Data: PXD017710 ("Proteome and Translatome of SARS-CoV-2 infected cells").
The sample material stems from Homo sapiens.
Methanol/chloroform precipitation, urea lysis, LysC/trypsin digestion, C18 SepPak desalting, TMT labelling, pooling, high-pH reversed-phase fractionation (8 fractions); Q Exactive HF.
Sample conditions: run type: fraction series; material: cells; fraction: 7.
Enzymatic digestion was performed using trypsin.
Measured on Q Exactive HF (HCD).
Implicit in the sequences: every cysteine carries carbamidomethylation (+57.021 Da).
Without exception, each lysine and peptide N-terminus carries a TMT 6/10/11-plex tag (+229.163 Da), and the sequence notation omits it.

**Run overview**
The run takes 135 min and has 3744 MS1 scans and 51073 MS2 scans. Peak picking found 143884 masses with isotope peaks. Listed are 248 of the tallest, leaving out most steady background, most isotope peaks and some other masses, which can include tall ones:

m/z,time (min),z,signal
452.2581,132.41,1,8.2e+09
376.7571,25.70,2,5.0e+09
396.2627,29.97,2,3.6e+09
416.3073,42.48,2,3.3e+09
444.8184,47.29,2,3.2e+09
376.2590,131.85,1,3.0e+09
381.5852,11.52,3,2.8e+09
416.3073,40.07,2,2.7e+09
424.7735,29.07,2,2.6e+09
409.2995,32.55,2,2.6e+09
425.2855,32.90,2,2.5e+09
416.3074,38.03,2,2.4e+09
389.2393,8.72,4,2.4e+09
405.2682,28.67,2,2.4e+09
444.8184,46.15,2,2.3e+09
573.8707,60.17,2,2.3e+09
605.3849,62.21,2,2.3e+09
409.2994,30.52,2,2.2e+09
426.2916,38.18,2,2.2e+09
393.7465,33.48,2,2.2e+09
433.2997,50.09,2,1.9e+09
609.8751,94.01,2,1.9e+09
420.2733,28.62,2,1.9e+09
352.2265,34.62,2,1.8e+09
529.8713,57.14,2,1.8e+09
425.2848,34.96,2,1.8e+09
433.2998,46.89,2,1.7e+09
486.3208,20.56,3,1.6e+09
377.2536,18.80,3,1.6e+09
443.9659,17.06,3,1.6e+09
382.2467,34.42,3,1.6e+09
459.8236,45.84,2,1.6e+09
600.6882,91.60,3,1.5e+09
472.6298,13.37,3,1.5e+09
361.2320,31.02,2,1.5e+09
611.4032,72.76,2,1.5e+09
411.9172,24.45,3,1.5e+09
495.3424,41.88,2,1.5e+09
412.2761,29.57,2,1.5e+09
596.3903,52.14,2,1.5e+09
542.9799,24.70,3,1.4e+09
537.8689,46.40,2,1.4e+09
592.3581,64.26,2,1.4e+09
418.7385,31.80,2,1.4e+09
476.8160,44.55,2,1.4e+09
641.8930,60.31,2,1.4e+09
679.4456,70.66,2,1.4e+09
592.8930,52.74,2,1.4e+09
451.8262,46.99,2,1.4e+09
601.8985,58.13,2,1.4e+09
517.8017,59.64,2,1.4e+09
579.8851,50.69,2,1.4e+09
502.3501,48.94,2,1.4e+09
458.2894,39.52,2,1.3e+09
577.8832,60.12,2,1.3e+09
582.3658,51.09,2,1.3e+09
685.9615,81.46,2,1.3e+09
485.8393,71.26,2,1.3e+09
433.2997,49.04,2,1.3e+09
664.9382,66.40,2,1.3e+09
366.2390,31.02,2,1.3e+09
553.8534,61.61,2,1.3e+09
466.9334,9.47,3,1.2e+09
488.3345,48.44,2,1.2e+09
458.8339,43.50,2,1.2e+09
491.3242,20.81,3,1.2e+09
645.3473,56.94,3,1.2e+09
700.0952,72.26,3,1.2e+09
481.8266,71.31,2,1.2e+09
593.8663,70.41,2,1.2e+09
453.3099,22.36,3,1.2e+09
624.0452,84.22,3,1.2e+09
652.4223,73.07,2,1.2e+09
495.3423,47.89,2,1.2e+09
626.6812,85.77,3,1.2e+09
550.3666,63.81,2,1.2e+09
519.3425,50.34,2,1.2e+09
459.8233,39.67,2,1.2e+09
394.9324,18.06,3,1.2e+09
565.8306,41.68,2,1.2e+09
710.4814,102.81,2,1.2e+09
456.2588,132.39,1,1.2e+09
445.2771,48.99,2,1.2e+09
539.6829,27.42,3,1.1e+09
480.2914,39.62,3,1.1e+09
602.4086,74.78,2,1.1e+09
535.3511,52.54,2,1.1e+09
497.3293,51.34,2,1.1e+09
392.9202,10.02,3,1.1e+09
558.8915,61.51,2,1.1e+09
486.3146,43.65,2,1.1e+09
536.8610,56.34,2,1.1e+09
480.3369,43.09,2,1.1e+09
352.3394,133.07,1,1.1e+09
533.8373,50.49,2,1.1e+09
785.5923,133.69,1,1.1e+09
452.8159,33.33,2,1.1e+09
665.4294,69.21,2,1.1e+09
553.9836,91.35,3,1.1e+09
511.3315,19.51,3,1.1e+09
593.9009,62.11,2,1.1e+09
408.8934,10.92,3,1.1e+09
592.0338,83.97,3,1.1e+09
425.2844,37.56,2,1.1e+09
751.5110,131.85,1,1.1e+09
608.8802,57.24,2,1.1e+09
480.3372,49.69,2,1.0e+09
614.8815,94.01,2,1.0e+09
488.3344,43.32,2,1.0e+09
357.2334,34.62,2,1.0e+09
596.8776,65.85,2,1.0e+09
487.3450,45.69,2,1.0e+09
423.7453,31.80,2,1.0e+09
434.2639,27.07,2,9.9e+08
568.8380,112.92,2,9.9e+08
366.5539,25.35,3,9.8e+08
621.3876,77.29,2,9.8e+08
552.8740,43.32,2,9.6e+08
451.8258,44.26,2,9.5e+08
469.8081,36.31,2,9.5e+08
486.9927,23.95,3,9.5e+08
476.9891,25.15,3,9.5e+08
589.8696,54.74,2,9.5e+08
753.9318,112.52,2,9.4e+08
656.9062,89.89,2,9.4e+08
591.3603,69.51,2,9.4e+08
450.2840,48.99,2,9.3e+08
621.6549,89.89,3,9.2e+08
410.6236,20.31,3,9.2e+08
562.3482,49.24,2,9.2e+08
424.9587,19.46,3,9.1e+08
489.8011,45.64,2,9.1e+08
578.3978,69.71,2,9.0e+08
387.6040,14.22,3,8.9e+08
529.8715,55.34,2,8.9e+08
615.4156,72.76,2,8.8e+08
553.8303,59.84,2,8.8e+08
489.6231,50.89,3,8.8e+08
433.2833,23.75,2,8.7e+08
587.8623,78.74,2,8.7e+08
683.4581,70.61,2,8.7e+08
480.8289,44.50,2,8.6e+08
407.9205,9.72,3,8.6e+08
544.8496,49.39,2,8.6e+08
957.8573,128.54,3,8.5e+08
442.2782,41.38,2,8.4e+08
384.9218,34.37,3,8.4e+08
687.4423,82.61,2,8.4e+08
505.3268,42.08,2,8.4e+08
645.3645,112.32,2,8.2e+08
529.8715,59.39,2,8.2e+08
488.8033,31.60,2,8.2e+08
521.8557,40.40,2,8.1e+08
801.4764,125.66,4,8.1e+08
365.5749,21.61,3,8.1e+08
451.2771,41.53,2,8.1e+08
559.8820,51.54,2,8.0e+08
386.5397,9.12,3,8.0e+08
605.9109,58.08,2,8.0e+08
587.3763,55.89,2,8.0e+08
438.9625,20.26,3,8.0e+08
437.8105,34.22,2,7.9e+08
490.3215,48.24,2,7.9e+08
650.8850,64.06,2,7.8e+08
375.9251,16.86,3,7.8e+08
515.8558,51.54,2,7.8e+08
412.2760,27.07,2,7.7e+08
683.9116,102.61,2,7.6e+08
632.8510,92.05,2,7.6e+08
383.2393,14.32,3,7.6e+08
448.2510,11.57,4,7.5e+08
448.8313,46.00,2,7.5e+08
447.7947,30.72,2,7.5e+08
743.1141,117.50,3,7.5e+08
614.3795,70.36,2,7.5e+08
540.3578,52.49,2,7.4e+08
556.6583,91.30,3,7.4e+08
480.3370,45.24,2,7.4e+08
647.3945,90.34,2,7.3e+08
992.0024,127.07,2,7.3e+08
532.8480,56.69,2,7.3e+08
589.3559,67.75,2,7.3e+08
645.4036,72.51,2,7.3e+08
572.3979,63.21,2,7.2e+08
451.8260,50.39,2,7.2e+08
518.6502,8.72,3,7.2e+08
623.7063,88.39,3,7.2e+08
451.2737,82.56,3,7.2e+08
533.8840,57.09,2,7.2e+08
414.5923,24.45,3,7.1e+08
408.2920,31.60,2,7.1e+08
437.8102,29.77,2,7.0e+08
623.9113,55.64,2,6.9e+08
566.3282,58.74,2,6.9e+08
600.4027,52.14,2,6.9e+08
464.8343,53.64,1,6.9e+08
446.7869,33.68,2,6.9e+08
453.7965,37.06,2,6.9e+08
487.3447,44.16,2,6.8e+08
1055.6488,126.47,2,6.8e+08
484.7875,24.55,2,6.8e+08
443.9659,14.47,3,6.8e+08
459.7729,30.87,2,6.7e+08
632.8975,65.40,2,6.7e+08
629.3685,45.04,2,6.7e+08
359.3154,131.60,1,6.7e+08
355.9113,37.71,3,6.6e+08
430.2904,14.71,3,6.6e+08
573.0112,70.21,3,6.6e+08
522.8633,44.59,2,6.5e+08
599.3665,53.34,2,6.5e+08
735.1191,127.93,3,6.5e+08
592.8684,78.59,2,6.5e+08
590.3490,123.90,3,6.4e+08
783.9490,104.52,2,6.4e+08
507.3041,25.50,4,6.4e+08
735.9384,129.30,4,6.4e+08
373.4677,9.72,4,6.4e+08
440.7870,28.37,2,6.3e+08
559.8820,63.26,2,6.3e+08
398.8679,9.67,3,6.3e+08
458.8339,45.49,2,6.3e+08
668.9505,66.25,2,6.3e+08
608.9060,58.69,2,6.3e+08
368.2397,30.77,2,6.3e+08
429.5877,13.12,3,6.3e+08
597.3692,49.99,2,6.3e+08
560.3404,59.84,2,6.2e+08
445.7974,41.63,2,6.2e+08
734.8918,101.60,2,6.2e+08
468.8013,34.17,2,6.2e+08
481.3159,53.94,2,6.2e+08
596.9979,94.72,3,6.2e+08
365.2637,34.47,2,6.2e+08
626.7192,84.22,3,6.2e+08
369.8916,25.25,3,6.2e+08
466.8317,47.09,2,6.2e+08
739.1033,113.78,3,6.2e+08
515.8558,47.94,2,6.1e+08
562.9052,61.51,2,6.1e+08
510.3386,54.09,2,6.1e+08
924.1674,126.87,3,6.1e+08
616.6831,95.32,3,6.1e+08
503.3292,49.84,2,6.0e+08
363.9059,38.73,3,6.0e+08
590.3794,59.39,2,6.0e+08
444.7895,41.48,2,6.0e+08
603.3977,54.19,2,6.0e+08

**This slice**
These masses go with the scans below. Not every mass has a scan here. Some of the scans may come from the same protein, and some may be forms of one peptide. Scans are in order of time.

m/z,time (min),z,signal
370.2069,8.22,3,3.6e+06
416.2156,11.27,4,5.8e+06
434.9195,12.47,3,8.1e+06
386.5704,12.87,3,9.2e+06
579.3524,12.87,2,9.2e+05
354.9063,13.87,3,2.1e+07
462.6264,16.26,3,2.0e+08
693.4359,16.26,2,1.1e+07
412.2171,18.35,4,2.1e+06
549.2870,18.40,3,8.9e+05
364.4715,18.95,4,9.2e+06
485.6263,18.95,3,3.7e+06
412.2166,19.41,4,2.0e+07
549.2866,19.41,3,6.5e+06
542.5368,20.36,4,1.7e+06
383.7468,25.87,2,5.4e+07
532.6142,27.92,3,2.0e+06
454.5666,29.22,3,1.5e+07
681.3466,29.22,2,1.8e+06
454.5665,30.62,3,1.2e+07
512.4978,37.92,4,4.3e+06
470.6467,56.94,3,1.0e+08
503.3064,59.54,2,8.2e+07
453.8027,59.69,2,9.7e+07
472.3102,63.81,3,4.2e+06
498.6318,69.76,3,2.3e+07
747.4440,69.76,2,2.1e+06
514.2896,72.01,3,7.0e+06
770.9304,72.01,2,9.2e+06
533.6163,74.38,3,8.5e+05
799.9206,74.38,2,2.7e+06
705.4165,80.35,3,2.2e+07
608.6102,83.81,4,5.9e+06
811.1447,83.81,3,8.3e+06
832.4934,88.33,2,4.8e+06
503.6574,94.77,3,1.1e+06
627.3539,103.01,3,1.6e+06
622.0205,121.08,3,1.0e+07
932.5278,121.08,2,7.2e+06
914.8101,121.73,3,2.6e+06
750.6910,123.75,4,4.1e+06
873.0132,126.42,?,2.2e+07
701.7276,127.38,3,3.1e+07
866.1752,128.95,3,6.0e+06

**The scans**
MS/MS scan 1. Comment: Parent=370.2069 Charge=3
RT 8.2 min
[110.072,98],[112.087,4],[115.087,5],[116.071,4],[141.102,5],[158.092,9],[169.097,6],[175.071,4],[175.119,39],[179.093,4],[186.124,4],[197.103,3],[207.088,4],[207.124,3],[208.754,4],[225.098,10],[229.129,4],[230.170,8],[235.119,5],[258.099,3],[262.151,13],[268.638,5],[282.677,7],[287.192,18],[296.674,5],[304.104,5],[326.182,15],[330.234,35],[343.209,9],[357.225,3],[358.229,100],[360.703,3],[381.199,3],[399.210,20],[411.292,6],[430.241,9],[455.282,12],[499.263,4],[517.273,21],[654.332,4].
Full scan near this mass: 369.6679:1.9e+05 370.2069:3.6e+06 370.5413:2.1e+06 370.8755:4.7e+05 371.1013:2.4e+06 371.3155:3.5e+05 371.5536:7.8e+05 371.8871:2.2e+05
Interpretation: GAPHSSPAR
Confidence in the match: 99%
Peak labels: b2 at 358.229, immonium H at 110.072, y1 at 175.119, a2 at 330.234, y5 at 517.273, b1 at 287.192, y3-17 at 326.182, b3 at 455.282, internal-HS at 225.098, y4 at 430.241, y3 at 343.209, y1-17 at 158.092, whole tag at 230.170, internal-AP at 169.097, internal-PH at 235.119, b4^2 at 296.674, internal-AP-28 at 141.102, y6 at 654.332, internal-HS-18 at 207.088, immonium R-17 at 112.087, y5-18 at 499.263, internal-SS at 175.071, y2-17 at 229.129, internal-PH-28 at 207.124, internal-HS-28 at 197.103

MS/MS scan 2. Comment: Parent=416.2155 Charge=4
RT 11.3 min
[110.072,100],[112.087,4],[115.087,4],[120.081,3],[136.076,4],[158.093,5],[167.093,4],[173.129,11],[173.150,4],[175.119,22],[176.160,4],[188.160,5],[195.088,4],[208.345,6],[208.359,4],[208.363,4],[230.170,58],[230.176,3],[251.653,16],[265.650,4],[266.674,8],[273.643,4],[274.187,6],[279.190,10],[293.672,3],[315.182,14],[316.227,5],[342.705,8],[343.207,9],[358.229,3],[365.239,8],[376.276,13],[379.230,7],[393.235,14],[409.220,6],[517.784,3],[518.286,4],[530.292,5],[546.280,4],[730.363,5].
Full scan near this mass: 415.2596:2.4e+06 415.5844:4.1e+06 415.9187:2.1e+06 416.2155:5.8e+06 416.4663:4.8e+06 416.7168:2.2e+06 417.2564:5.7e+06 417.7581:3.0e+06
Interpretation: QRN(deam)GVM(ox)PSHFSR
Confidence in the match: 45%
Peak labels: immonium H at 110.072, whole tag at 230.170, y1 at 175.119, b3^2 at 315.182, y3 at 409.220, y6 at 730.363, y1-17 at 158.093, immonium R-17 at 112.087, y4 at 546.280, y4^2 at 273.643, b1 at 358.229, immonium F at 120.081

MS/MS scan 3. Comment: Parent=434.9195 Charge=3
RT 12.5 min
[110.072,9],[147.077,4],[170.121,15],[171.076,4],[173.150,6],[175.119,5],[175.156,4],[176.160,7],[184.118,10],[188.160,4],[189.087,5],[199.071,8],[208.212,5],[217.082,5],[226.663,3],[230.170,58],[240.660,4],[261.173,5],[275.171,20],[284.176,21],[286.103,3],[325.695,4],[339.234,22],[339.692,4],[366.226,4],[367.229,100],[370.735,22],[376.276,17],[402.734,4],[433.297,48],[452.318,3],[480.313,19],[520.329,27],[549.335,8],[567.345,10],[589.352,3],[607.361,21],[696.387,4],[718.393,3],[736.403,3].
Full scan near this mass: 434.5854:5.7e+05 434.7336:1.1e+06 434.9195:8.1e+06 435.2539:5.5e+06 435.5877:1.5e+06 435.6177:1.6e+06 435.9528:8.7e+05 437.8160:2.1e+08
Interpretation: HLSESSGK
Confidence in the match: 99%
Peak labels: b1 at 367.229, whole tag at 230.170, y2 at 433.297, y3 at 520.329, a1 at 339.234, b3^2 at 284.176, y4 at 607.361, b3-18^2 at 275.171, b2 at 480.313, y1 at 376.276, b1^2 at 184.118, b3 at 567.345, immonium H at 110.072, b3-18 at 549.335, internal-SE-18 at 199.071, internal-SE at 217.082, internal-SE-28 at 189.087, b2^2 at 240.660, b4 at 696.387, b4-18^2 at 339.692, a2 at 452.318, y5-18 at 718.393, y4-18 at 589.352, y5 at 736.403

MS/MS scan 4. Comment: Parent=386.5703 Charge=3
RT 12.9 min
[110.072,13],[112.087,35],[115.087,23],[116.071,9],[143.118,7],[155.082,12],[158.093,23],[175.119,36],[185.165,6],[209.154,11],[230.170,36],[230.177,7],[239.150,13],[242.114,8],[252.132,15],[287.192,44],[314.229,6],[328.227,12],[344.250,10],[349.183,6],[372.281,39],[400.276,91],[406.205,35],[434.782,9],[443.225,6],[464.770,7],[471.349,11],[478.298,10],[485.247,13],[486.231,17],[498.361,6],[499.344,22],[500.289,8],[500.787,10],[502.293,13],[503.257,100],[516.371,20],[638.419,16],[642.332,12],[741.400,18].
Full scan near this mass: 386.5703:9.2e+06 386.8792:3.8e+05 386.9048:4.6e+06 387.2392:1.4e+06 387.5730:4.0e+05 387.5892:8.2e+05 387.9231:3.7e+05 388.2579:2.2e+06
Interpretation: GLVRPGSSR
Confidence in the match: 99%
Peak labels: y5 at 503.257, b2 at 400.276, b1 at 287.192, a2 at 372.281, y1 at 175.119, whole tag at 230.170, immonium R-17 at 112.087, y4 at 406.205, y1-17 at 158.093, b3 at 499.344, y7-17 at 741.400, y5-17 at 486.231, b4-17 at 638.419, y5^2 at 252.132, y5-18 at 485.247, internal-PG at 155.082, y6-17 at 642.332, b4^2 at 328.227, a3 at 471.349, internal-PGS at 242.114, y3 at 349.183

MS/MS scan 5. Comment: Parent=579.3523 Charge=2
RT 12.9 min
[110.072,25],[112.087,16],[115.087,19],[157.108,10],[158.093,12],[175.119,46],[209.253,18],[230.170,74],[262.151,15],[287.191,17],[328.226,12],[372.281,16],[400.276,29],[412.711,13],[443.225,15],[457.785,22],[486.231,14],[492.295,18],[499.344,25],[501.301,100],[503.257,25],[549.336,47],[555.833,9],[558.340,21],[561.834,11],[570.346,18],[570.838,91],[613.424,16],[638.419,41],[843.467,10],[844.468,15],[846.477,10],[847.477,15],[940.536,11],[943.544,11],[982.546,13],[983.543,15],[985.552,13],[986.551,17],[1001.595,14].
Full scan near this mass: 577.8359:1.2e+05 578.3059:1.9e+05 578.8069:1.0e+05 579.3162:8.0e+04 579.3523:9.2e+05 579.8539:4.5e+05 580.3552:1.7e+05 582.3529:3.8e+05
Same neutral mass as scan 4, at another charge and at about the same time. The peaks in common include scan 4's b1, b2, b3, b4^2, y1 and y5.
Interpretation: GLVRPGSSR
Confidence in the match: 98%
Peak labels: prec-17^2 at 570.838, whole tag at 230.170, y1 at 175.119, b4-17 at 638.419, b2 at 400.276, b3 at 499.344, y5 at 503.257, b8^2 at 492.295, prec-18^2 at 570.346, b1 at 287.191, immonium R-17 at 112.087, a2 at 372.281, y2 at 262.151, y5-17 at 486.231, y1-17 at 158.093, b4^2 at 328.226, y1-18 at 157.108

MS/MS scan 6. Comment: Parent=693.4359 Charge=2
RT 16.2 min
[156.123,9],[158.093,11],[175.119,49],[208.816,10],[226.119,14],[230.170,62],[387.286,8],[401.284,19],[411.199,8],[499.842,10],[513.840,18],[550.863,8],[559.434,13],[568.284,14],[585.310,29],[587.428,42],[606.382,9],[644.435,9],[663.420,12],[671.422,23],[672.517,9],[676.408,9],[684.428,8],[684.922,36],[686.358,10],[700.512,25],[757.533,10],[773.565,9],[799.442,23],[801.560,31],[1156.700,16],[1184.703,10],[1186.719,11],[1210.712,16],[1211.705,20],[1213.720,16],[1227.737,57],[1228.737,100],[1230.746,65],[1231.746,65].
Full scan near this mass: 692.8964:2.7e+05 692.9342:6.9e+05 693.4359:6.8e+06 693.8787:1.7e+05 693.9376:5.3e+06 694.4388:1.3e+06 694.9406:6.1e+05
Interpretation: KLTPQGQR
Confidence in the match: 99%
Peak labels: whole tag at 230.170, y1 at 175.119, b1 at 587.428, prec-17^2 at 684.922, b3 at 801.560, y5 at 585.310, b2 at 700.512, y7 at 799.442, b5^2 at 513.840, y5-17 at 568.284, a1 at 559.434, y1-17 at 158.093, y6 at 686.358, a3 at 773.565, b7^2 at 606.382, a2 at 672.517, prec-18^2 at 684.428, internal-PQGQ at 411.199

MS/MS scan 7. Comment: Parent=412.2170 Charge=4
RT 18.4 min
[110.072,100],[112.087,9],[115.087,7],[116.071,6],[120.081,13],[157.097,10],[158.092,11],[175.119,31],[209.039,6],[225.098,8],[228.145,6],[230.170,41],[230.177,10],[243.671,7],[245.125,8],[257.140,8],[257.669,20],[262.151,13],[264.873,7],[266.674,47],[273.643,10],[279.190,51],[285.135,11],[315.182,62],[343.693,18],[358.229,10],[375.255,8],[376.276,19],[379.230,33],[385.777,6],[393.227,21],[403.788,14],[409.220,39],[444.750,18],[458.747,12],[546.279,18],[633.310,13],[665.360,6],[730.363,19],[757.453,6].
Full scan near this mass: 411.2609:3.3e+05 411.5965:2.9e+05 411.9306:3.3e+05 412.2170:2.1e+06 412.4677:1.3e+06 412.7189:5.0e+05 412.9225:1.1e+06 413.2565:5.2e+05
Interpretation: QRN(deam)GVMPSHFSR
Confidence in the match: 98%
Peak labels: immonium H at 110.072, b3^2 at 315.182, whole tag at 230.170, y3 at 409.220, y1 at 175.119, b5^2 at 393.227, b2^2 at 257.669, y6 at 730.363, b4^2 at 343.693, y4 at 546.279, y5 at 633.310, y2 at 262.151, immonium F at 120.081, b6^2 at 458.747, y1-17 at 158.092, internal-HF at 285.135, internal-GV at 157.097, y4^2 at 273.643, b1 at 358.229, immonium R-17 at 112.087, y2-17 at 245.125, internal-SH at 225.098, internal-HF-28 at 257.140

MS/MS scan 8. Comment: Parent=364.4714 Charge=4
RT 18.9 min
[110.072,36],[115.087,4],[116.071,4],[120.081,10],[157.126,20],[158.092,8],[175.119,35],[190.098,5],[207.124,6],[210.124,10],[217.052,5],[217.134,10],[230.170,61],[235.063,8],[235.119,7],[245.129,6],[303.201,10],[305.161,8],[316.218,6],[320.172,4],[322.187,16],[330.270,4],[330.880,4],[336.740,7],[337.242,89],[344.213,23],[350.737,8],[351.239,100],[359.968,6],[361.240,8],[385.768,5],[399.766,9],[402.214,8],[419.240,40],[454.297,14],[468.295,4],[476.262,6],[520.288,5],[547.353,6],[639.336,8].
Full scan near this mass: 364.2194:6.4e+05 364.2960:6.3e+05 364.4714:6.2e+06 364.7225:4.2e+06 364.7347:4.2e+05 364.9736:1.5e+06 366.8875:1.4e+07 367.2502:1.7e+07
Interpretation: NKPHTPFR
Confidence in the match: 99%
Peak labels: b2^2 at 351.239, whole tag at 230.170, y3 at 419.240, immonium H at 110.072, y1 at 175.119, b1 at 344.213, y2 at 322.187, internal-PF-28 at 217.134, y3^2 at 210.124, immonium F at 120.081, b3^2 at 399.766, y3-17 at 402.214, y2-17 at 305.161, y5-18 at 639.336, y1-17 at 158.092, internal-PH at 235.119, a1 at 316.218, internal-PH-28 at 207.124, internal-PF at 245.129, prec-18^4 at 359.968, y4 at 520.288, b4^2 at 468.295, y5-18^2 at 320.172

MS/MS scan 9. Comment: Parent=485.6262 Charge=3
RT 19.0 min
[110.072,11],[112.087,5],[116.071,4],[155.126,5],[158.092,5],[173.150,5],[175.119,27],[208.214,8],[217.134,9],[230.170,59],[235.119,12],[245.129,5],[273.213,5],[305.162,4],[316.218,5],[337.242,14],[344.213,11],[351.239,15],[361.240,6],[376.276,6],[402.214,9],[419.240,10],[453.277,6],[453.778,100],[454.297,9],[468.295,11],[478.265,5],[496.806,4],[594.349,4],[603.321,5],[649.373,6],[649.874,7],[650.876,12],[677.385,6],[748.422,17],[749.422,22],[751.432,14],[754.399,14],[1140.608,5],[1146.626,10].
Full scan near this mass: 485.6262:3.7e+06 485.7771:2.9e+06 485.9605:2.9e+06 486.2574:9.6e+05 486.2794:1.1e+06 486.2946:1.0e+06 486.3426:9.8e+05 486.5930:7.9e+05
The same neutral mass as scan 8, at another charge and at about the same time. Shared peaks include that scan's b1, b2^2, b4^2, y1 and y3.
Interpretation: NKPHTPFR
Confidence in the match: 99%
Peak labels: whole tag at 230.170, y1 at 175.119, b2^2 at 351.239, y6 at 754.399, b1 at 344.213, immonium H at 110.072, b4^2 at 468.295, y3 at 419.240, y3-17 at 402.214, y1-17 at 158.092, a1 at 316.218, immonium R-17 at 112.087, y2-17 at 305.162

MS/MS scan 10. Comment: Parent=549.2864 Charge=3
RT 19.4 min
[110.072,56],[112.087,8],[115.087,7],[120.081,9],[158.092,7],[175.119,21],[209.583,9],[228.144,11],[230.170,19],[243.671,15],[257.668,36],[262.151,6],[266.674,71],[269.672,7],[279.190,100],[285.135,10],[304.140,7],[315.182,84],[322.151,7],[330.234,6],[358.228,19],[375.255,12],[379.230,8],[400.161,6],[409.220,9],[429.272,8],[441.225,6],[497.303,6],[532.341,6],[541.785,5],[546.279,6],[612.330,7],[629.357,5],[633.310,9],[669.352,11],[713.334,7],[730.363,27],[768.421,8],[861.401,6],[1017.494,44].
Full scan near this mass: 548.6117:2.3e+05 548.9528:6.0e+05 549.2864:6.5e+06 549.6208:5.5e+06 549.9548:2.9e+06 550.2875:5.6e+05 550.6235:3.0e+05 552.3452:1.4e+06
Same neutral mass as scan 7, at another charge. Recurring here: scan 7's b2^2, b3^2, y1, y2, y3, y4, y5 and y6.
Interpretation: QRN(deam)GVMPSHFSR
Confidence in the match: 99%
Peak labels: b3^2 at 315.182, immonium H at 110.072, y9 at 1017.494, b2^2 at 257.668, y6 at 730.363, y1 at 175.119, whole tag at 230.170, b1 at 358.228, b4-17 at 669.352, internal-HF at 285.135, y5 at 633.310, immonium F at 120.081, y3 at 409.220, immonium R-17 at 112.087, b5-17 at 768.421, b3-17 at 612.330, internal-PSH at 322.151, internal-PSH-18 at 304.140, y6-17 at 713.334, y1-17 at 158.092, b2-17 at 497.303, y7 at 861.401, y4 at 546.279, a1 at 330.234, y2 at 262.151, b3 at 629.357, b8-18^2 at 541.785

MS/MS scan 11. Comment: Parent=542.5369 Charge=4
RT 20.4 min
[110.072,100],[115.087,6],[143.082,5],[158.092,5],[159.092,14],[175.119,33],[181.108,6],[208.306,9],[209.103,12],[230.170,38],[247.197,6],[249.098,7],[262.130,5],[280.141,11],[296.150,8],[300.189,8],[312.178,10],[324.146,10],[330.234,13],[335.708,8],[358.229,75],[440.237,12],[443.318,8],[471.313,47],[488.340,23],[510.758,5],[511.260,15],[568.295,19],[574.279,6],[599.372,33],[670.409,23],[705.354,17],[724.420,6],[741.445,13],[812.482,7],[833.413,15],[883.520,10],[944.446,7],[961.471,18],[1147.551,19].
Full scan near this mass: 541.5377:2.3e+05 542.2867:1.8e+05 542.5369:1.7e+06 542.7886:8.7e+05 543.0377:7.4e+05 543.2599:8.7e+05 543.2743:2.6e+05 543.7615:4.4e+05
Interpretation: QLQAAAAHWQQHQQHR
Confidence in the match: 99%
Peak labels: immonium H at 110.072, b1 at 358.229, b2 at 471.313, whole tag at 230.170, b3 at 599.372, y1 at 175.119, b4 at 670.409, y4 at 568.295, y8 at 1147.551, y7 at 961.471, y5 at 705.354, y6 at 833.413, immonium W at 159.092, a1 at 330.234, b5 at 741.445, y3 at 440.237, internal-AH at 209.103, internal-AAH at 280.141, internal-HW at 324.146, y2 at 312.178, b7 at 883.520, a2 at 443.318, internal-HW-28 at 296.150, b6 at 812.482, y7-17 at 944.446, internal-AA-28 at 115.087, b5-17 at 724.420, y8^2 at 574.279, internal-AH-28 at 181.108, internal-AA at 143.082, y1-17 at 158.092

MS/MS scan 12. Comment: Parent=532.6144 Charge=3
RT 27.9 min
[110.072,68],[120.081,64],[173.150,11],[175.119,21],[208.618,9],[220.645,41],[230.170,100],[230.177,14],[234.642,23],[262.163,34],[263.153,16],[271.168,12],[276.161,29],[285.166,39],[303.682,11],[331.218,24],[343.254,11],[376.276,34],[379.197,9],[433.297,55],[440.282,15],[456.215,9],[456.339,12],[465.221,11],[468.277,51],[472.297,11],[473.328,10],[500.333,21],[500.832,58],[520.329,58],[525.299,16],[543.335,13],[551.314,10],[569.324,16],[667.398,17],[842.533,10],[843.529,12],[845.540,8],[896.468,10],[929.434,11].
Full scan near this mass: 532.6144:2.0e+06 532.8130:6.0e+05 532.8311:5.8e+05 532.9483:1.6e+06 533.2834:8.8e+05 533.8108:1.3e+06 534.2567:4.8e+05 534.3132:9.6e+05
Interpretation: THTMGGDFSGK
Confidence in the match: 99%
Peak labels: whole tag at 230.170, immonium H at 110.072, immonium F at 120.081, y3 at 520.329, y2 at 433.297, b2 at 468.277, b3^2 at 285.166, y1 at 376.276, b3-18^2 at 276.161, b1 at 331.218, b2^2 at 234.642, y4 at 667.398, b3 at 569.324, a2 at 440.282, b7^2 at 465.221, b7 at 929.434, y7 at 896.468, b3-18 at 551.314, b5^2 at 379.197, b7-18^2 at 456.215

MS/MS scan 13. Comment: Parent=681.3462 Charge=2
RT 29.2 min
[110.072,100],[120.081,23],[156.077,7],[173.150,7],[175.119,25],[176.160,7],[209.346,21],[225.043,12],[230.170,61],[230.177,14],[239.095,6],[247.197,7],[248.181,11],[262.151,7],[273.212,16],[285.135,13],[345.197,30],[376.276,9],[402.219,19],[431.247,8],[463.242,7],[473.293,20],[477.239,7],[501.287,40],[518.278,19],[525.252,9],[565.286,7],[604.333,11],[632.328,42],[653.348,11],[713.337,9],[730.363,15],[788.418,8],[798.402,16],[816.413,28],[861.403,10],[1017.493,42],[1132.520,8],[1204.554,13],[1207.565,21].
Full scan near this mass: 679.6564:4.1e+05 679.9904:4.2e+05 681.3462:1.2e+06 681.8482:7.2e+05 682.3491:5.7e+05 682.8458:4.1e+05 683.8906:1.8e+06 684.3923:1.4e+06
Compared with scan 10, this peptide measures about 284.16 Da lighter. The peaks in common include that scan's y1, y2, y6, y7 and y9. Shifted by that mass: scan 10's b3 to 345.197 (b1 here).
Interpretation: N(deam)GVMPSHFSR
Confidence in the match: 99%
Peak labels: immonium H at 110.072, whole tag at 230.170, b4 at 632.328, y9 at 1017.493, b3 at 501.287, b1 at 345.197, b6 at 816.413, y1 at 175.119, immonium F at 120.081, a3 at 473.293, b2 at 402.219, b6-18 at 798.402, y6 at 730.363, internal-HF at 285.135, a4 at 604.333, y7 at 861.403, y6-17 at 713.337, a6 at 788.418, y2 at 262.151, b7^2 at 477.239

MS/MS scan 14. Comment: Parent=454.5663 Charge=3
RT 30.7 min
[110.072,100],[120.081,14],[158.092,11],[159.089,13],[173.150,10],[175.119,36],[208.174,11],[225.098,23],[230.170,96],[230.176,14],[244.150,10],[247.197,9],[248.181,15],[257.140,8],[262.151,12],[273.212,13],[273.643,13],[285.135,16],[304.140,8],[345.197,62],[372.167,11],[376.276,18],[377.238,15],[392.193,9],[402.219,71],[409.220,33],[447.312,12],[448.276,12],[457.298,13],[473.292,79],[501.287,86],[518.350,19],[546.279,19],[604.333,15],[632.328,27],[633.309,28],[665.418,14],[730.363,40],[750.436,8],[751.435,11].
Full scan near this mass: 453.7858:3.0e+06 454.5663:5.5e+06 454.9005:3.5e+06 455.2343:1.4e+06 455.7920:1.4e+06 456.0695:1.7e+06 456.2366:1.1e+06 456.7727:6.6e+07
The same neutral mass as scan 13, at another charge, but 2 min later. Shared peaks include scan 13's b1, b2, b3, b4, y1, y2 and y6.
Interpretation: N(deam)GVMPSHFSR
Confidence in the match: 99%
Peak labels: immonium H at 110.072, whole tag at 230.170, b3 at 501.287, a3 at 473.292, b2 at 402.219, b1 at 345.197, y6 at 730.363, y1 at 175.119, y3 at 409.220, y5 at 633.309, b4 at 632.328, internal-SH at 225.098, y4 at 546.279, internal-HF at 285.135, a4 at 604.333, immonium F at 120.081, y4^2 at 273.643, y2 at 262.151, internal-SHF at 372.167, y1-17 at 158.092, y3-17 at 392.193, internal-HF-28 at 257.140

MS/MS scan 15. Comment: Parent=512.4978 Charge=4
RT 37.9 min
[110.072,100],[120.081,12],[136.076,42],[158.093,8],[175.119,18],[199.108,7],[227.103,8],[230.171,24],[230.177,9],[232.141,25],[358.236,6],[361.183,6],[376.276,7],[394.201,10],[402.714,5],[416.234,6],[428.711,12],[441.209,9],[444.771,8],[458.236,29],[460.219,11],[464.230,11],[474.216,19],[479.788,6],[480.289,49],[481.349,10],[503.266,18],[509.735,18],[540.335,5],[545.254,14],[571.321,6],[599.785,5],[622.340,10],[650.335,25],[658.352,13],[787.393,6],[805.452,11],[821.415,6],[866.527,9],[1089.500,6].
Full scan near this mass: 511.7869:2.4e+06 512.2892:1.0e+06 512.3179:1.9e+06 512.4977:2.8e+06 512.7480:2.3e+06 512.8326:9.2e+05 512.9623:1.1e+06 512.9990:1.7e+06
Interpretation: DASFHCAAHYSLPEGR
Confidence in the match: 99%
Peak labels: immonium H at 110.072, immonium Y at 136.076, y4 at 458.236, b4 at 650.335, y2 at 232.141, whole tag at 230.171, b6^2 at 474.216, b7^2 at 509.735, b3 at 503.266, y1 at 175.119, b8^2 at 545.254, y6 at 658.352, immonium F at 120.081, b5^2 at 394.201, a4 at 622.340, y4-17 at 441.209, y1-17 at 158.093, internal-PE at 227.103, internal-PE-28 at 199.108, y7 at 821.415, y3 at 361.183, b8 at 1089.500, b5 at 787.393, b2 at 416.234, y5 at 571.321

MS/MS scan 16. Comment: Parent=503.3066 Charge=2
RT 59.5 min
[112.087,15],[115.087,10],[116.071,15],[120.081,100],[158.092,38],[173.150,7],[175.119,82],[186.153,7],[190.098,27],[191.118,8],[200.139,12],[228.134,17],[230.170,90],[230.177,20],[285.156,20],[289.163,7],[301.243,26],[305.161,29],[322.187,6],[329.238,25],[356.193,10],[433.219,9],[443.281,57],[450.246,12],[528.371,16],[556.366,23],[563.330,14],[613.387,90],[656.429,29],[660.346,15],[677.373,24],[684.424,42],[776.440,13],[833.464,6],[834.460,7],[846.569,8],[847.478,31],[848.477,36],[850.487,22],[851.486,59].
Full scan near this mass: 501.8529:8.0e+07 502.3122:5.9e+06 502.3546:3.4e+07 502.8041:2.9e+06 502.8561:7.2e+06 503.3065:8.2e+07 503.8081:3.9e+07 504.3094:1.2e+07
Interpretation: VNLGAFR
Confidence in the match: 99%
Peak labels: immonium F at 120.081, whole tag at 230.170, b4 at 613.387, y1 at 175.119, b2 at 443.281, b5 at 684.424, y1-17 at 158.092, y2-17 at 305.161, a5 at 656.429, a1 at 301.243, b1 at 329.238, y6 at 677.373, b3 at 556.366, internal-NLG at 285.156, internal-NL at 228.134, a3 at 528.371, immonium R-17 at 112.087, y6-17 at 660.346, y5 at 563.330, y4 at 450.246, internal-NL-28 at 200.139, internal-NLGA at 356.193, y4-17 at 433.219, y2 at 322.187

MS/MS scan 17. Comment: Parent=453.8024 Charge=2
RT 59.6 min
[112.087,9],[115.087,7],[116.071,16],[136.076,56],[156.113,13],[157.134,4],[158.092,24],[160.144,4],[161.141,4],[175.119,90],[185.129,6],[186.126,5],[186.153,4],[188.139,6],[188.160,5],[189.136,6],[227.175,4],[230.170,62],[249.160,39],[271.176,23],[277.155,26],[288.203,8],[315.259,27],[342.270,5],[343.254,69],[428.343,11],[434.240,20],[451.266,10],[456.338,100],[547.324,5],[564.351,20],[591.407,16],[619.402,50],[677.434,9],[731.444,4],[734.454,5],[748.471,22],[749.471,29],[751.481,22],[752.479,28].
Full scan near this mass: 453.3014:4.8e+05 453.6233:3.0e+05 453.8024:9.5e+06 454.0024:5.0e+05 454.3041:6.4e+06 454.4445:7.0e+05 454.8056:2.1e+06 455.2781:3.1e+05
Interpretation: unidentified

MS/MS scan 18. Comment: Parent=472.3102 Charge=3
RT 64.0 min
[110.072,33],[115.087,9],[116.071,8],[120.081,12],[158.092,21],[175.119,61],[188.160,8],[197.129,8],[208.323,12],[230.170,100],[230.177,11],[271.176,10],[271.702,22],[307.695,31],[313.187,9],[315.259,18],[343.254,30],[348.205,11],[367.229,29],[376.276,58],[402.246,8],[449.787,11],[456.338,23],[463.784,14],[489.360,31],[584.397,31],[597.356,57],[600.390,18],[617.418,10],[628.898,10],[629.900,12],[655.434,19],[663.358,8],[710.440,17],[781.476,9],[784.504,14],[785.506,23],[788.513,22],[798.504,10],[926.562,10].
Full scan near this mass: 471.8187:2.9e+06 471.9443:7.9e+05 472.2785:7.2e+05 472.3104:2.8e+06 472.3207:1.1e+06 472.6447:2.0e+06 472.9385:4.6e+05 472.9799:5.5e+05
Interpretation: IRDLAQLK
Confidence in the match: 99%
Peak labels: whole tag at 230.170, y1 at 376.276, b3-17 at 597.356, b3^2 at 307.695, y2 at 489.360, b1 at 343.254, a1 at 315.259, y3-17 at 600.390, b4-17 at 710.440, b6^2 at 463.784, b5 at 798.504, y3 at 617.418, b6 at 926.562, internal-LAQ at 313.187, b5-17 at 781.476

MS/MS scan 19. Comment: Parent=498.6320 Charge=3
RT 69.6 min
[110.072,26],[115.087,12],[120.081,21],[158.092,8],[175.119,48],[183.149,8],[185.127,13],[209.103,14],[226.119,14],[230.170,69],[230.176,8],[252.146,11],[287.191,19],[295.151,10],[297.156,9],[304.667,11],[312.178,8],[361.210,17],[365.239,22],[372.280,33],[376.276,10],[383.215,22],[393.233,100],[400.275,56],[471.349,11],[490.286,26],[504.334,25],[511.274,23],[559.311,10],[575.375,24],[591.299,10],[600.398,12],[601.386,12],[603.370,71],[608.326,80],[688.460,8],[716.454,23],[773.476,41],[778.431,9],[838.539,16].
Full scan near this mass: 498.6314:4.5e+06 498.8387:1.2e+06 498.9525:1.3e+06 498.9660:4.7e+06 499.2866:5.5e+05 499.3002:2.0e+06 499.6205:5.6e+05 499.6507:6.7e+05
Interpretation: YPILGIPQAHR
Confidence in the match: 99%
Peak labels: b1 at 393.233, y5 at 608.326, b3 at 603.370, whole tag at 230.170, y1 at 175.119, b5 at 773.476, immonium H at 110.072, b2 at 490.286, a3 at 575.375, b4 at 716.454, y4 at 511.274, a1 at 365.239, y3 at 383.215, y6^2 at 361.210, internal-PQ at 226.119, internal-AH at 209.103, y5^2 at 304.667, y2-17 at 295.151, y5-17 at 591.299, y7 at 778.431, internal-PQA at 297.156, y1-17 at 158.092, a4 at 688.460, y2 at 312.178

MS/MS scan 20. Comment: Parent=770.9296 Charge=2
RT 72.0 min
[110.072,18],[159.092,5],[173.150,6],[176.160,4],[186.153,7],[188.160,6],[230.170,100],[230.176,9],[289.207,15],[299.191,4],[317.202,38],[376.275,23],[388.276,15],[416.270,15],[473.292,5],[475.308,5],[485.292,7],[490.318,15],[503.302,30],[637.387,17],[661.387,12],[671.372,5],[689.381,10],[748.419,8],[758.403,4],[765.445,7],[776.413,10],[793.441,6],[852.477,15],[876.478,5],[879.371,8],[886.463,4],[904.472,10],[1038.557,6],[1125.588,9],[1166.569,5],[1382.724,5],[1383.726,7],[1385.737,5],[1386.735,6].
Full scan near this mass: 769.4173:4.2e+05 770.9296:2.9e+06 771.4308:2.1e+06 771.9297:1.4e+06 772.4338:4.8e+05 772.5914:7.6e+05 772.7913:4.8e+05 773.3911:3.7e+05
Interpretation: SVSWSQFNK
Confidence in the match: 99%
Peak labels: whole tag at 230.170, b1 at 317.202, b3 at 503.302, y1 at 376.275, y3 at 637.387, a2 at 388.276, b2 at 416.270, y5 at 852.477, y2 at 490.318, a1 at 289.207, a4 at 661.387, b5 at 776.413, b6 at 904.472, b4 at 689.381, y7 at 1125.588, y4-17 at 748.419, b3-18 at 485.292, y4 at 765.445, y6 at 1038.557, a3 at 475.308, b4-18 at 671.372, y2-17 at 473.292, immonium W at 159.092, a6 at 876.478, b6-18 at 886.463, b5-18 at 758.403

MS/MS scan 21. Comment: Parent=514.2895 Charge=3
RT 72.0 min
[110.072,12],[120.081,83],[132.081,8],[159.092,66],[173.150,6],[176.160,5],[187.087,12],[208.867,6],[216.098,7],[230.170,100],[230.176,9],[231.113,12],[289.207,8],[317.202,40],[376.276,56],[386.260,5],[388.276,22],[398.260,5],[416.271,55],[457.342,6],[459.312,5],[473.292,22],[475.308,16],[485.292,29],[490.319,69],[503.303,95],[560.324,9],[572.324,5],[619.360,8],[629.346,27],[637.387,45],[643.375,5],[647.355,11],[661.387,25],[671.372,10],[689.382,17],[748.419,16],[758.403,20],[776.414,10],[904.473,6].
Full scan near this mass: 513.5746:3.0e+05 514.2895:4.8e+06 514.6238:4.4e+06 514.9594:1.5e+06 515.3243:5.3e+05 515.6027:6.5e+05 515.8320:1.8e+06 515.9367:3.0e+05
The same neutral mass as scan 20, in a different charge state and at about the same time. The peaks in common include scan 20's b2, b3, b4, b5, b6, y1, y2 and y3.
Interpretation: SVSWSQFNK
Confidence in the match: 99%
Peak labels: whole tag at 230.170, b3 at 503.303, immonium F at 120.081, y2 at 490.319, immonium W at 159.092, y1 at 376.276, b2 at 416.271, y3 at 637.387, b1 at 317.202, b3-18 at 485.292, a4 at 661.387, y2-17 at 473.292, a2 at 388.276, b5-18 at 758.403, b4 at 689.382, a3 at 475.308, y4-17 at 748.419, b5 at 776.414, b4-18 at 671.372, a1 at 289.207, internal-SQ at 216.098, b6 at 904.473, b2-18 at 398.260

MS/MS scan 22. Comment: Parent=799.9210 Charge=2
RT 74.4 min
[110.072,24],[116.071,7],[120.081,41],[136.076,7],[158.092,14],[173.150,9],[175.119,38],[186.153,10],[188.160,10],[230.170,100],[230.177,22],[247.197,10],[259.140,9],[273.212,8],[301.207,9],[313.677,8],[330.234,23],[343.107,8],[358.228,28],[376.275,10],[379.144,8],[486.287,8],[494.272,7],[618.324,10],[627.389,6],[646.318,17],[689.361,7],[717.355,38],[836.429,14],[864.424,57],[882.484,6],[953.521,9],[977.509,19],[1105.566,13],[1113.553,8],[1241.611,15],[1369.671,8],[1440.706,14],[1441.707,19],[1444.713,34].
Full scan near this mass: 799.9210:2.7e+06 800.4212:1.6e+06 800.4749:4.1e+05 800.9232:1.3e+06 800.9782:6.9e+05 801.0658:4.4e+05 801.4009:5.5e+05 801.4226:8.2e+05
Interpretation: QQCAFIQFATR
Confidence in the match: 99%
Peak labels: whole tag at 230.170, b5 at 864.424, immonium F at 120.081, b4 at 717.355, y1 at 175.119, b1 at 358.228, a1 at 330.234, b6 at 977.509, b3 at 646.318, y10 at 1241.611, y1-17 at 158.092, a5 at 836.429, b7 at 1105.566, a3 at 618.324, y2-17 at 259.140, y8 at 953.521, b2 at 486.287, internal-CAF at 379.144, y9 at 1113.553, a4 at 689.361, y4 at 494.272, y7 at 882.484

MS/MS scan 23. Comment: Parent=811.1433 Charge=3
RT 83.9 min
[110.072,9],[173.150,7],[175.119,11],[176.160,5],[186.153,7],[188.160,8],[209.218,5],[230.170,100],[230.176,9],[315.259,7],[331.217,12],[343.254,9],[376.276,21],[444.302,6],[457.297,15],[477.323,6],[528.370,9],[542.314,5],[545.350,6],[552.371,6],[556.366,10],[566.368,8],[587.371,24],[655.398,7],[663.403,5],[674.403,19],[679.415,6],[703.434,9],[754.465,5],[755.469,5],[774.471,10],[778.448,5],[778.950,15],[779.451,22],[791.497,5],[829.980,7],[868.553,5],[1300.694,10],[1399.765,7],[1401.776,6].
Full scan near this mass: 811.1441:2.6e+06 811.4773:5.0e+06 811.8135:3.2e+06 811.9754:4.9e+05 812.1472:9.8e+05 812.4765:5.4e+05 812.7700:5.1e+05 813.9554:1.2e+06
Interpretation: LNVFAKPEATEVSPNK
Confidence in the match: 99%
Peak labels: whole tag at 230.170, y3 at 587.371, y1 at 376.276, y4 at 674.403, b2 at 457.297, y10 at 1300.694, b3 at 556.366, b5 at 774.471, b4 at 703.434, a3 at 528.370, b1 at 343.254, b6^2 at 566.368, b11^2 at 829.980, a1 at 315.259, internal-AKPE at 655.398, b8^2 at 679.415, y5-18 at 755.469

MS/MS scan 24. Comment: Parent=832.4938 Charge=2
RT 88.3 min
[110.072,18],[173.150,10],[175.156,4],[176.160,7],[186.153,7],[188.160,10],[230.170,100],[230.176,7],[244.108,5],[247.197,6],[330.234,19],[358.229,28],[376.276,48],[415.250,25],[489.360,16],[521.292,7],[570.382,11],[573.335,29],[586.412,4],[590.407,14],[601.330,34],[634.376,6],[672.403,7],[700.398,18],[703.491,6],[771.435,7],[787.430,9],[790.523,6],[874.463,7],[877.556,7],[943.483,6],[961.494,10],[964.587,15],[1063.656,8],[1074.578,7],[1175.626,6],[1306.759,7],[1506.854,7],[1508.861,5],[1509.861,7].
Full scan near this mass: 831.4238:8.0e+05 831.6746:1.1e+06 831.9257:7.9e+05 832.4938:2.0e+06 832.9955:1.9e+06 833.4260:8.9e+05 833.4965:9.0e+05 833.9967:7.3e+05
Interpretation: QGWVSSSLTLK
Confidence in the match: 99%
Peak labels: whole tag at 230.170, y1 at 376.276, b3 at 601.330, a3 at 573.335, b1 at 358.229, b2 at 415.250, a1 at 330.234, b4 at 700.398, y2 at 489.360, y7 at 964.587, y3 at 590.407, b7 at 961.494, b5 at 787.430, y8 at 1063.656, y6 at 877.556, a4 at 672.403, b6 at 874.463, y10 at 1306.759, b8 at 1074.578, b9 at 1175.626, b7-18 at 943.483, y5 at 790.523, y4 at 703.491, internal-GW at 244.108

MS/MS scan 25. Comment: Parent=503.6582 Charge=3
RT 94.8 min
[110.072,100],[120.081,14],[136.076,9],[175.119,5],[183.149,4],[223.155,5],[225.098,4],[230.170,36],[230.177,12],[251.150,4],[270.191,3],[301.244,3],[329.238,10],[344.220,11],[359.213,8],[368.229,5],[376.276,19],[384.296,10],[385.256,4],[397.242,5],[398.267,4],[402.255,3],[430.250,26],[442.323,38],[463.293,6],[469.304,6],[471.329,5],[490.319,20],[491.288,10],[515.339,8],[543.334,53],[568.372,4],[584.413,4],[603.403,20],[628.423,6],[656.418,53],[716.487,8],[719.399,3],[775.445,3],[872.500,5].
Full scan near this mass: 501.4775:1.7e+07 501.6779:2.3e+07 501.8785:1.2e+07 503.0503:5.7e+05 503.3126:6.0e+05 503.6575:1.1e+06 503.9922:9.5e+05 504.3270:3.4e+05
Interpretation: EALLHLLNK
Confidence in the match: 99%
Peak labels: immonium H at 110.072, b3 at 543.334, b4 at 656.418, whole tag at 230.170, b2 at 430.250, y3 at 603.403, y2 at 490.319, y1 at 376.276, y4 at 716.487, b1 at 359.213, a3 at 515.339, a4 at 628.423, b5^2 at 397.242, internal-LH-28 at 223.155, internal-LH at 251.150, a2 at 402.255

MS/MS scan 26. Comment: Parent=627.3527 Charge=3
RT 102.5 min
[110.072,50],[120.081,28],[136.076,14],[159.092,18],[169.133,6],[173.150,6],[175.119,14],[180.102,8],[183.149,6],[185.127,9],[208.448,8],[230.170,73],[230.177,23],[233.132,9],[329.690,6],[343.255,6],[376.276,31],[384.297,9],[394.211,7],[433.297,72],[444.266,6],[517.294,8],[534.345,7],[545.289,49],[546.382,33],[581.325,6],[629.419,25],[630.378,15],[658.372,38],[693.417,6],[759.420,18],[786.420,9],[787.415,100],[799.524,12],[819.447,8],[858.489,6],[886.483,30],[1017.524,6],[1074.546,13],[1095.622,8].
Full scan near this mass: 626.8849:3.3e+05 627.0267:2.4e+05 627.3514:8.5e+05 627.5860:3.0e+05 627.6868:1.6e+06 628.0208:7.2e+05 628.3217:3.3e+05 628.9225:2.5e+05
Interpretation: SGGNLEVMGLM(ox)LGK
Confidence in the match: 99%
Peak labels: b6 at 787.415, whole tag at 230.170, y2 at 433.297, b4 at 545.289, b5 at 658.372, y3 at 546.382, y1 at 376.276, b7 at 886.483, y4-64 at 629.419, a6 at 759.420, a5 at 630.378, b9 at 1074.546, y6-64 at 799.524, a4 at 517.294, b8 at 1017.524, a7 at 858.489, y4 at 693.417

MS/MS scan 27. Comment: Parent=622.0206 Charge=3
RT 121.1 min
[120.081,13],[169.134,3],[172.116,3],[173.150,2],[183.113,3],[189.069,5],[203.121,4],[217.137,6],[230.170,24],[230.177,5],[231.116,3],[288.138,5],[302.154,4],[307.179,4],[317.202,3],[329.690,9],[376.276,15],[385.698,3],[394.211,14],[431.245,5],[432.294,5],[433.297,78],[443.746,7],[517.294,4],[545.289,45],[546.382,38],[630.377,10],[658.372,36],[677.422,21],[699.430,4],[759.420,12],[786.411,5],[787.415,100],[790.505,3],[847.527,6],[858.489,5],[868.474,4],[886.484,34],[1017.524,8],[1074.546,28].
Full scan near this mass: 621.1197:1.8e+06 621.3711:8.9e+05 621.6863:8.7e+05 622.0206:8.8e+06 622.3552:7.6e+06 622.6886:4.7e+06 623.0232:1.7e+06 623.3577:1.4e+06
Compared with scan 26, this peptide measures about 16.00 Da lighter. Recurring here: that scan's b5, b6, b7, b8, b9, y1, y2 and y3. Moved by the same mass: that scan's y4 to 677.422.
Interpretation: SGGNLEVMGLMLGK
Confidence in the match: 99%
Peak labels: b6 at 787.415, y2 at 433.297, b4 at 545.289, y3 at 546.382, b5 at 658.372, b7 at 886.484, b9 at 1074.546, whole tag at 230.170, y4 at 677.422, y1 at 376.276, a6 at 759.420, a5 at 630.377, b8 at 1017.524, y6 at 847.527, internal-MG at 189.069, b3 at 431.245, a7 at 858.489, internal-VMG at 288.138, internal-MGL at 302.154, a4 at 517.294, internal-VM-28 at 203.121, b7-18 at 868.474, internal-VM at 231.116, y5 at 790.505, b1 at 317.202

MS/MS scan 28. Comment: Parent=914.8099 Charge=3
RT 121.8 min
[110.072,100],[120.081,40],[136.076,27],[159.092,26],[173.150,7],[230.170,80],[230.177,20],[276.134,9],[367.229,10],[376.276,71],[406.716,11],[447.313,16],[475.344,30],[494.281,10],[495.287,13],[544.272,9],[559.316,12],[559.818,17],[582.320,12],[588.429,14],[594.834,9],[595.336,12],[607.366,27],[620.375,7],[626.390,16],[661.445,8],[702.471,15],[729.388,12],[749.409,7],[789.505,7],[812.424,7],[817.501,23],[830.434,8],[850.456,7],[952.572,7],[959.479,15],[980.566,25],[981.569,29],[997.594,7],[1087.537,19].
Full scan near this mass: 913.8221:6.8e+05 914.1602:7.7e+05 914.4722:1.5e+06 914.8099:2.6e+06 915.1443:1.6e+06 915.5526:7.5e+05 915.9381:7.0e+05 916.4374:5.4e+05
Interpretation: HGASFTEQWTDGFAFQNLVK selected as M+1
Confidence in the match: 99%
Peak labels: immonium H at 110.072, whole tag at 230.170, y1 at 376.276, immonium F at 120.081, y2 at 475.344, immonium W at 159.092, b8 at 1087.537, b7 at 959.479, y4 at 702.471, y3 at 588.429, b3 at 495.287, b5 at 729.388, b4 at 582.320, b6-18^2 at 406.716, b1 at 367.229, b8^2 at 544.272, internal-FQ at 276.134, b6 at 830.434, b6-18 at 812.424

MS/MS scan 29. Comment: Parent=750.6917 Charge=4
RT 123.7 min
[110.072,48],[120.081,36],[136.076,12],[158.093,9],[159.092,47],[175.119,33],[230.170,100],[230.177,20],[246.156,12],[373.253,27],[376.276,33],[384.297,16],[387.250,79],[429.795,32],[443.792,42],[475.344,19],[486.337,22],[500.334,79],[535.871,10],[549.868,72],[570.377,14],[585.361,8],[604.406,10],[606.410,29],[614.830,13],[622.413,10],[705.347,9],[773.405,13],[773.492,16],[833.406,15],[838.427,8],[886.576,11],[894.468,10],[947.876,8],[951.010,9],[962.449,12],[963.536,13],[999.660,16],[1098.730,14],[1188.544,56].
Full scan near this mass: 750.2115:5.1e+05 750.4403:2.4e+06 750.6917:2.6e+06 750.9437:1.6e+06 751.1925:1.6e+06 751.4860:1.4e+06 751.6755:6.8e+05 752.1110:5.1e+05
Interpretation: no confident match

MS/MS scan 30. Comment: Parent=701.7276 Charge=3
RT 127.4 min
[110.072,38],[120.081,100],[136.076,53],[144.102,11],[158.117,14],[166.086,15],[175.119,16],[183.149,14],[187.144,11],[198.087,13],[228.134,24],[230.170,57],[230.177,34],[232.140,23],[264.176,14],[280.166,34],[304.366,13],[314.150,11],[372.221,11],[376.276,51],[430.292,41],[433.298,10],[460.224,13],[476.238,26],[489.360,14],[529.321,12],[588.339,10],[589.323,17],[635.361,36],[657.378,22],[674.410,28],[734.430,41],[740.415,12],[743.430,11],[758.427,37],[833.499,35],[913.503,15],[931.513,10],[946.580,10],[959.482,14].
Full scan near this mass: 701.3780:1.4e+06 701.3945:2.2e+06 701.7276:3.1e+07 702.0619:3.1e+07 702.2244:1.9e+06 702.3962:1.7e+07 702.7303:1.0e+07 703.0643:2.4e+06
Interpretation: none found

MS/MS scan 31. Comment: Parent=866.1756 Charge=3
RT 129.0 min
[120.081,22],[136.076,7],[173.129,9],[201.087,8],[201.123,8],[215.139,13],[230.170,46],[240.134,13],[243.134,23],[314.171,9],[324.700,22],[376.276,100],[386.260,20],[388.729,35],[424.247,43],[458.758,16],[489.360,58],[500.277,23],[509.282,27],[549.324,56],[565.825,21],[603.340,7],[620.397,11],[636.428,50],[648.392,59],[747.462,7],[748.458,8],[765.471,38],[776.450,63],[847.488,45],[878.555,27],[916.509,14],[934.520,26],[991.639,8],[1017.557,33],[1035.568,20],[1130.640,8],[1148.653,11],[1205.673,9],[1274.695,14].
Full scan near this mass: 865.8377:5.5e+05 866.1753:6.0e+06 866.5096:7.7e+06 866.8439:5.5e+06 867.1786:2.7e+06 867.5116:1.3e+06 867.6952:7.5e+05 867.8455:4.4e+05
Interpretation: GVYVQASTLGSLEALLEFLK
Confidence in the match: 99%
Peak labels: y1 at 376.276, b5 at 776.450, b4 at 648.392, y2 at 489.360, b3 at 549.324, y3 at 636.428, whole tag at 230.170, b6 at 847.488, y4 at 765.471, b8-18 at 1017.557, y5 at 878.555, b7 at 934.520, internal-LE at 243.134, immonium F at 120.081, b2 at 386.260, b8 at 1035.568, b11-18 at 1274.695, b7-18 at 916.509, internal-TL at 215.139, b9 at 1148.653, a4 at 620.397, internal-LEA at 314.171, internal-SL-28 at 173.129, b10 at 1205.673, y6 at 991.639, internal-EA at 201.087, a5 at 748.458, internal-SL at 201.123, b9-18 at 1130.640, y4-18 at 747.462, immonium Y at 136.076

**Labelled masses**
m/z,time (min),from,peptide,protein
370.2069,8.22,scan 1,GAPHSSPAR,MISP
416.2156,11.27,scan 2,QRN(deam)GVM(ox)PSHFSR (only a guess),"RPS19, if the peptide is right"
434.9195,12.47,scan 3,HLSESSGK,MISP
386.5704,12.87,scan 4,GLVRPGSSR,YLPM1
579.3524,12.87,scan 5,GLVRPGSSR,YLPM1
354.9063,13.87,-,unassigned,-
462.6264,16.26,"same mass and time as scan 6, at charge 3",KLTPQGQR,RPS19
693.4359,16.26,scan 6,KLTPQGQR,RPS19
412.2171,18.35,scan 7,QRN(deam)GVMPSHFSR,RPS19
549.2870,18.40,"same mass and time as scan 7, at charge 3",QRN(deam)GVMPSHFSR,RPS19
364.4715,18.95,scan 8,NKPHTPFR,KIF2A (or a close relative)
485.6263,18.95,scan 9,NKPHTPFR,KIF2A (or a close relative)
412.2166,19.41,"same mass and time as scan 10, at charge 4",QRN(deam)GVMPSHFSR,RPS19
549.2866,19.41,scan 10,QRN(deam)GVMPSHFSR,RPS19
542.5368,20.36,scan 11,QLQAAAAHWQQHQQHR,YLPM1
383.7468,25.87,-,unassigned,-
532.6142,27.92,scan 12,THTMGGDFSGK,KIF2A
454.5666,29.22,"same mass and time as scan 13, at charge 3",N(deam)GVMPSHFSR,RPS19
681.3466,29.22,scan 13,N(deam)GVMPSHFSR,RPS19
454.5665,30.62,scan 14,N(deam)GVMPSHFSR,RPS19
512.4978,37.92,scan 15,DASFHCAAHYSLPEGR,BCAM
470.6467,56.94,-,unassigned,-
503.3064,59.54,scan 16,VNLGAFR,COPS5
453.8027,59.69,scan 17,unassigned,-
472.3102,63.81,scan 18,IRDLAQLK,STAT6
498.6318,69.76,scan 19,YPILGIPQAHR,MISP
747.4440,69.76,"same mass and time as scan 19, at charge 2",YPILGIPQAHR,MISP
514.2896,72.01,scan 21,SVSWSQFNK,STAT6
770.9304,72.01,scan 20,SVSWSQFNK,STAT6
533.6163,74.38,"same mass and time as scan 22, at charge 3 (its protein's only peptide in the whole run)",QQCAFIQFATR,RBM22 (rests on one peptide)
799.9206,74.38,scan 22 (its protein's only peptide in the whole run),QQCAFIQFATR,RBM22 (rests on one peptide)
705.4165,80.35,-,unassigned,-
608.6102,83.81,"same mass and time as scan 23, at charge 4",LNVFAKPEATEVSPNK,BCAM
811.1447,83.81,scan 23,LNVFAKPEATEVSPNK,BCAM
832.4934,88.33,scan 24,QGWVSSSLTLK,BCAM
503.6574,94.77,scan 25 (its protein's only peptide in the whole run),EALLHLLNK,ZFYVE26 (rests on one peptide)
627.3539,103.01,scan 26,SGGNLEVMGLM(ox)LGK,COPS5
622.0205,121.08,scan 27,SGGNLEVMGLMLGK,COPS5
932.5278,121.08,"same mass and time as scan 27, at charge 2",SGGNLEVMGLMLGK,COPS5
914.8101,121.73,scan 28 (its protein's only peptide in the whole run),HGASFTEQWTDGFAFQNLVK selected as M+1,TLK1 (rests on one peptide)
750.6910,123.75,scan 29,unassigned,-
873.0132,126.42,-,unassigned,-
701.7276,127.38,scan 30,unassigned,-
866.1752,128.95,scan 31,GVYVQASTLGSLEALLEFLK,EIF5B

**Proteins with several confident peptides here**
- Scans 1, 3 and 19: 3 peptides of Mitotic interactor and substrate of PLK1 (MISP, Q8IVT2). These scans cover residues 7-17, 209-217 and 469-476 of its 679 residues.
- Scans 4, 5 and 11: 2 peptides of YLP motif-containing protein 1 (YLPM1, P49750). These scans cover residues 382-397 and 1082-1090 of its 2146 residues.
- Scans 6, 7, 10, 13 and 14: 3 peptides of Small ribosomal subunit protein eS19 (RPS19, P39019). These scans cover residues 83-94 and 122-129 of its 145 residues. Scan 2 may belong here too.
- Scans 8, 9 and 12: 2 peptides of Kinesin-like protein KIF2A (KIF2A, O00139). These scans cover residues 320-330 and 498-505 of its 706 residues. 1 of the peptides could also come from a close relative.
- Scans 15, 23 and 24: 3 peptides of Basal cell adhesion molecule (BCAM, P50895). These scans cover residues 141-156, 232-247 and 500-510 of its 628 residues.
- Scans 16, 26 and 27: 2 peptides of COP9 signalosome complex subunit 5 (COPS5, Q92905). These scans cover residues 71-84 and 181-187 of its 334 residues.
- Scans 18, 20 and 21: 2 peptides of Signal transducer and activator of transcription 6 (STAT6, P42226). These scans cover residues 496-504 and 606-613 of its 847 residues.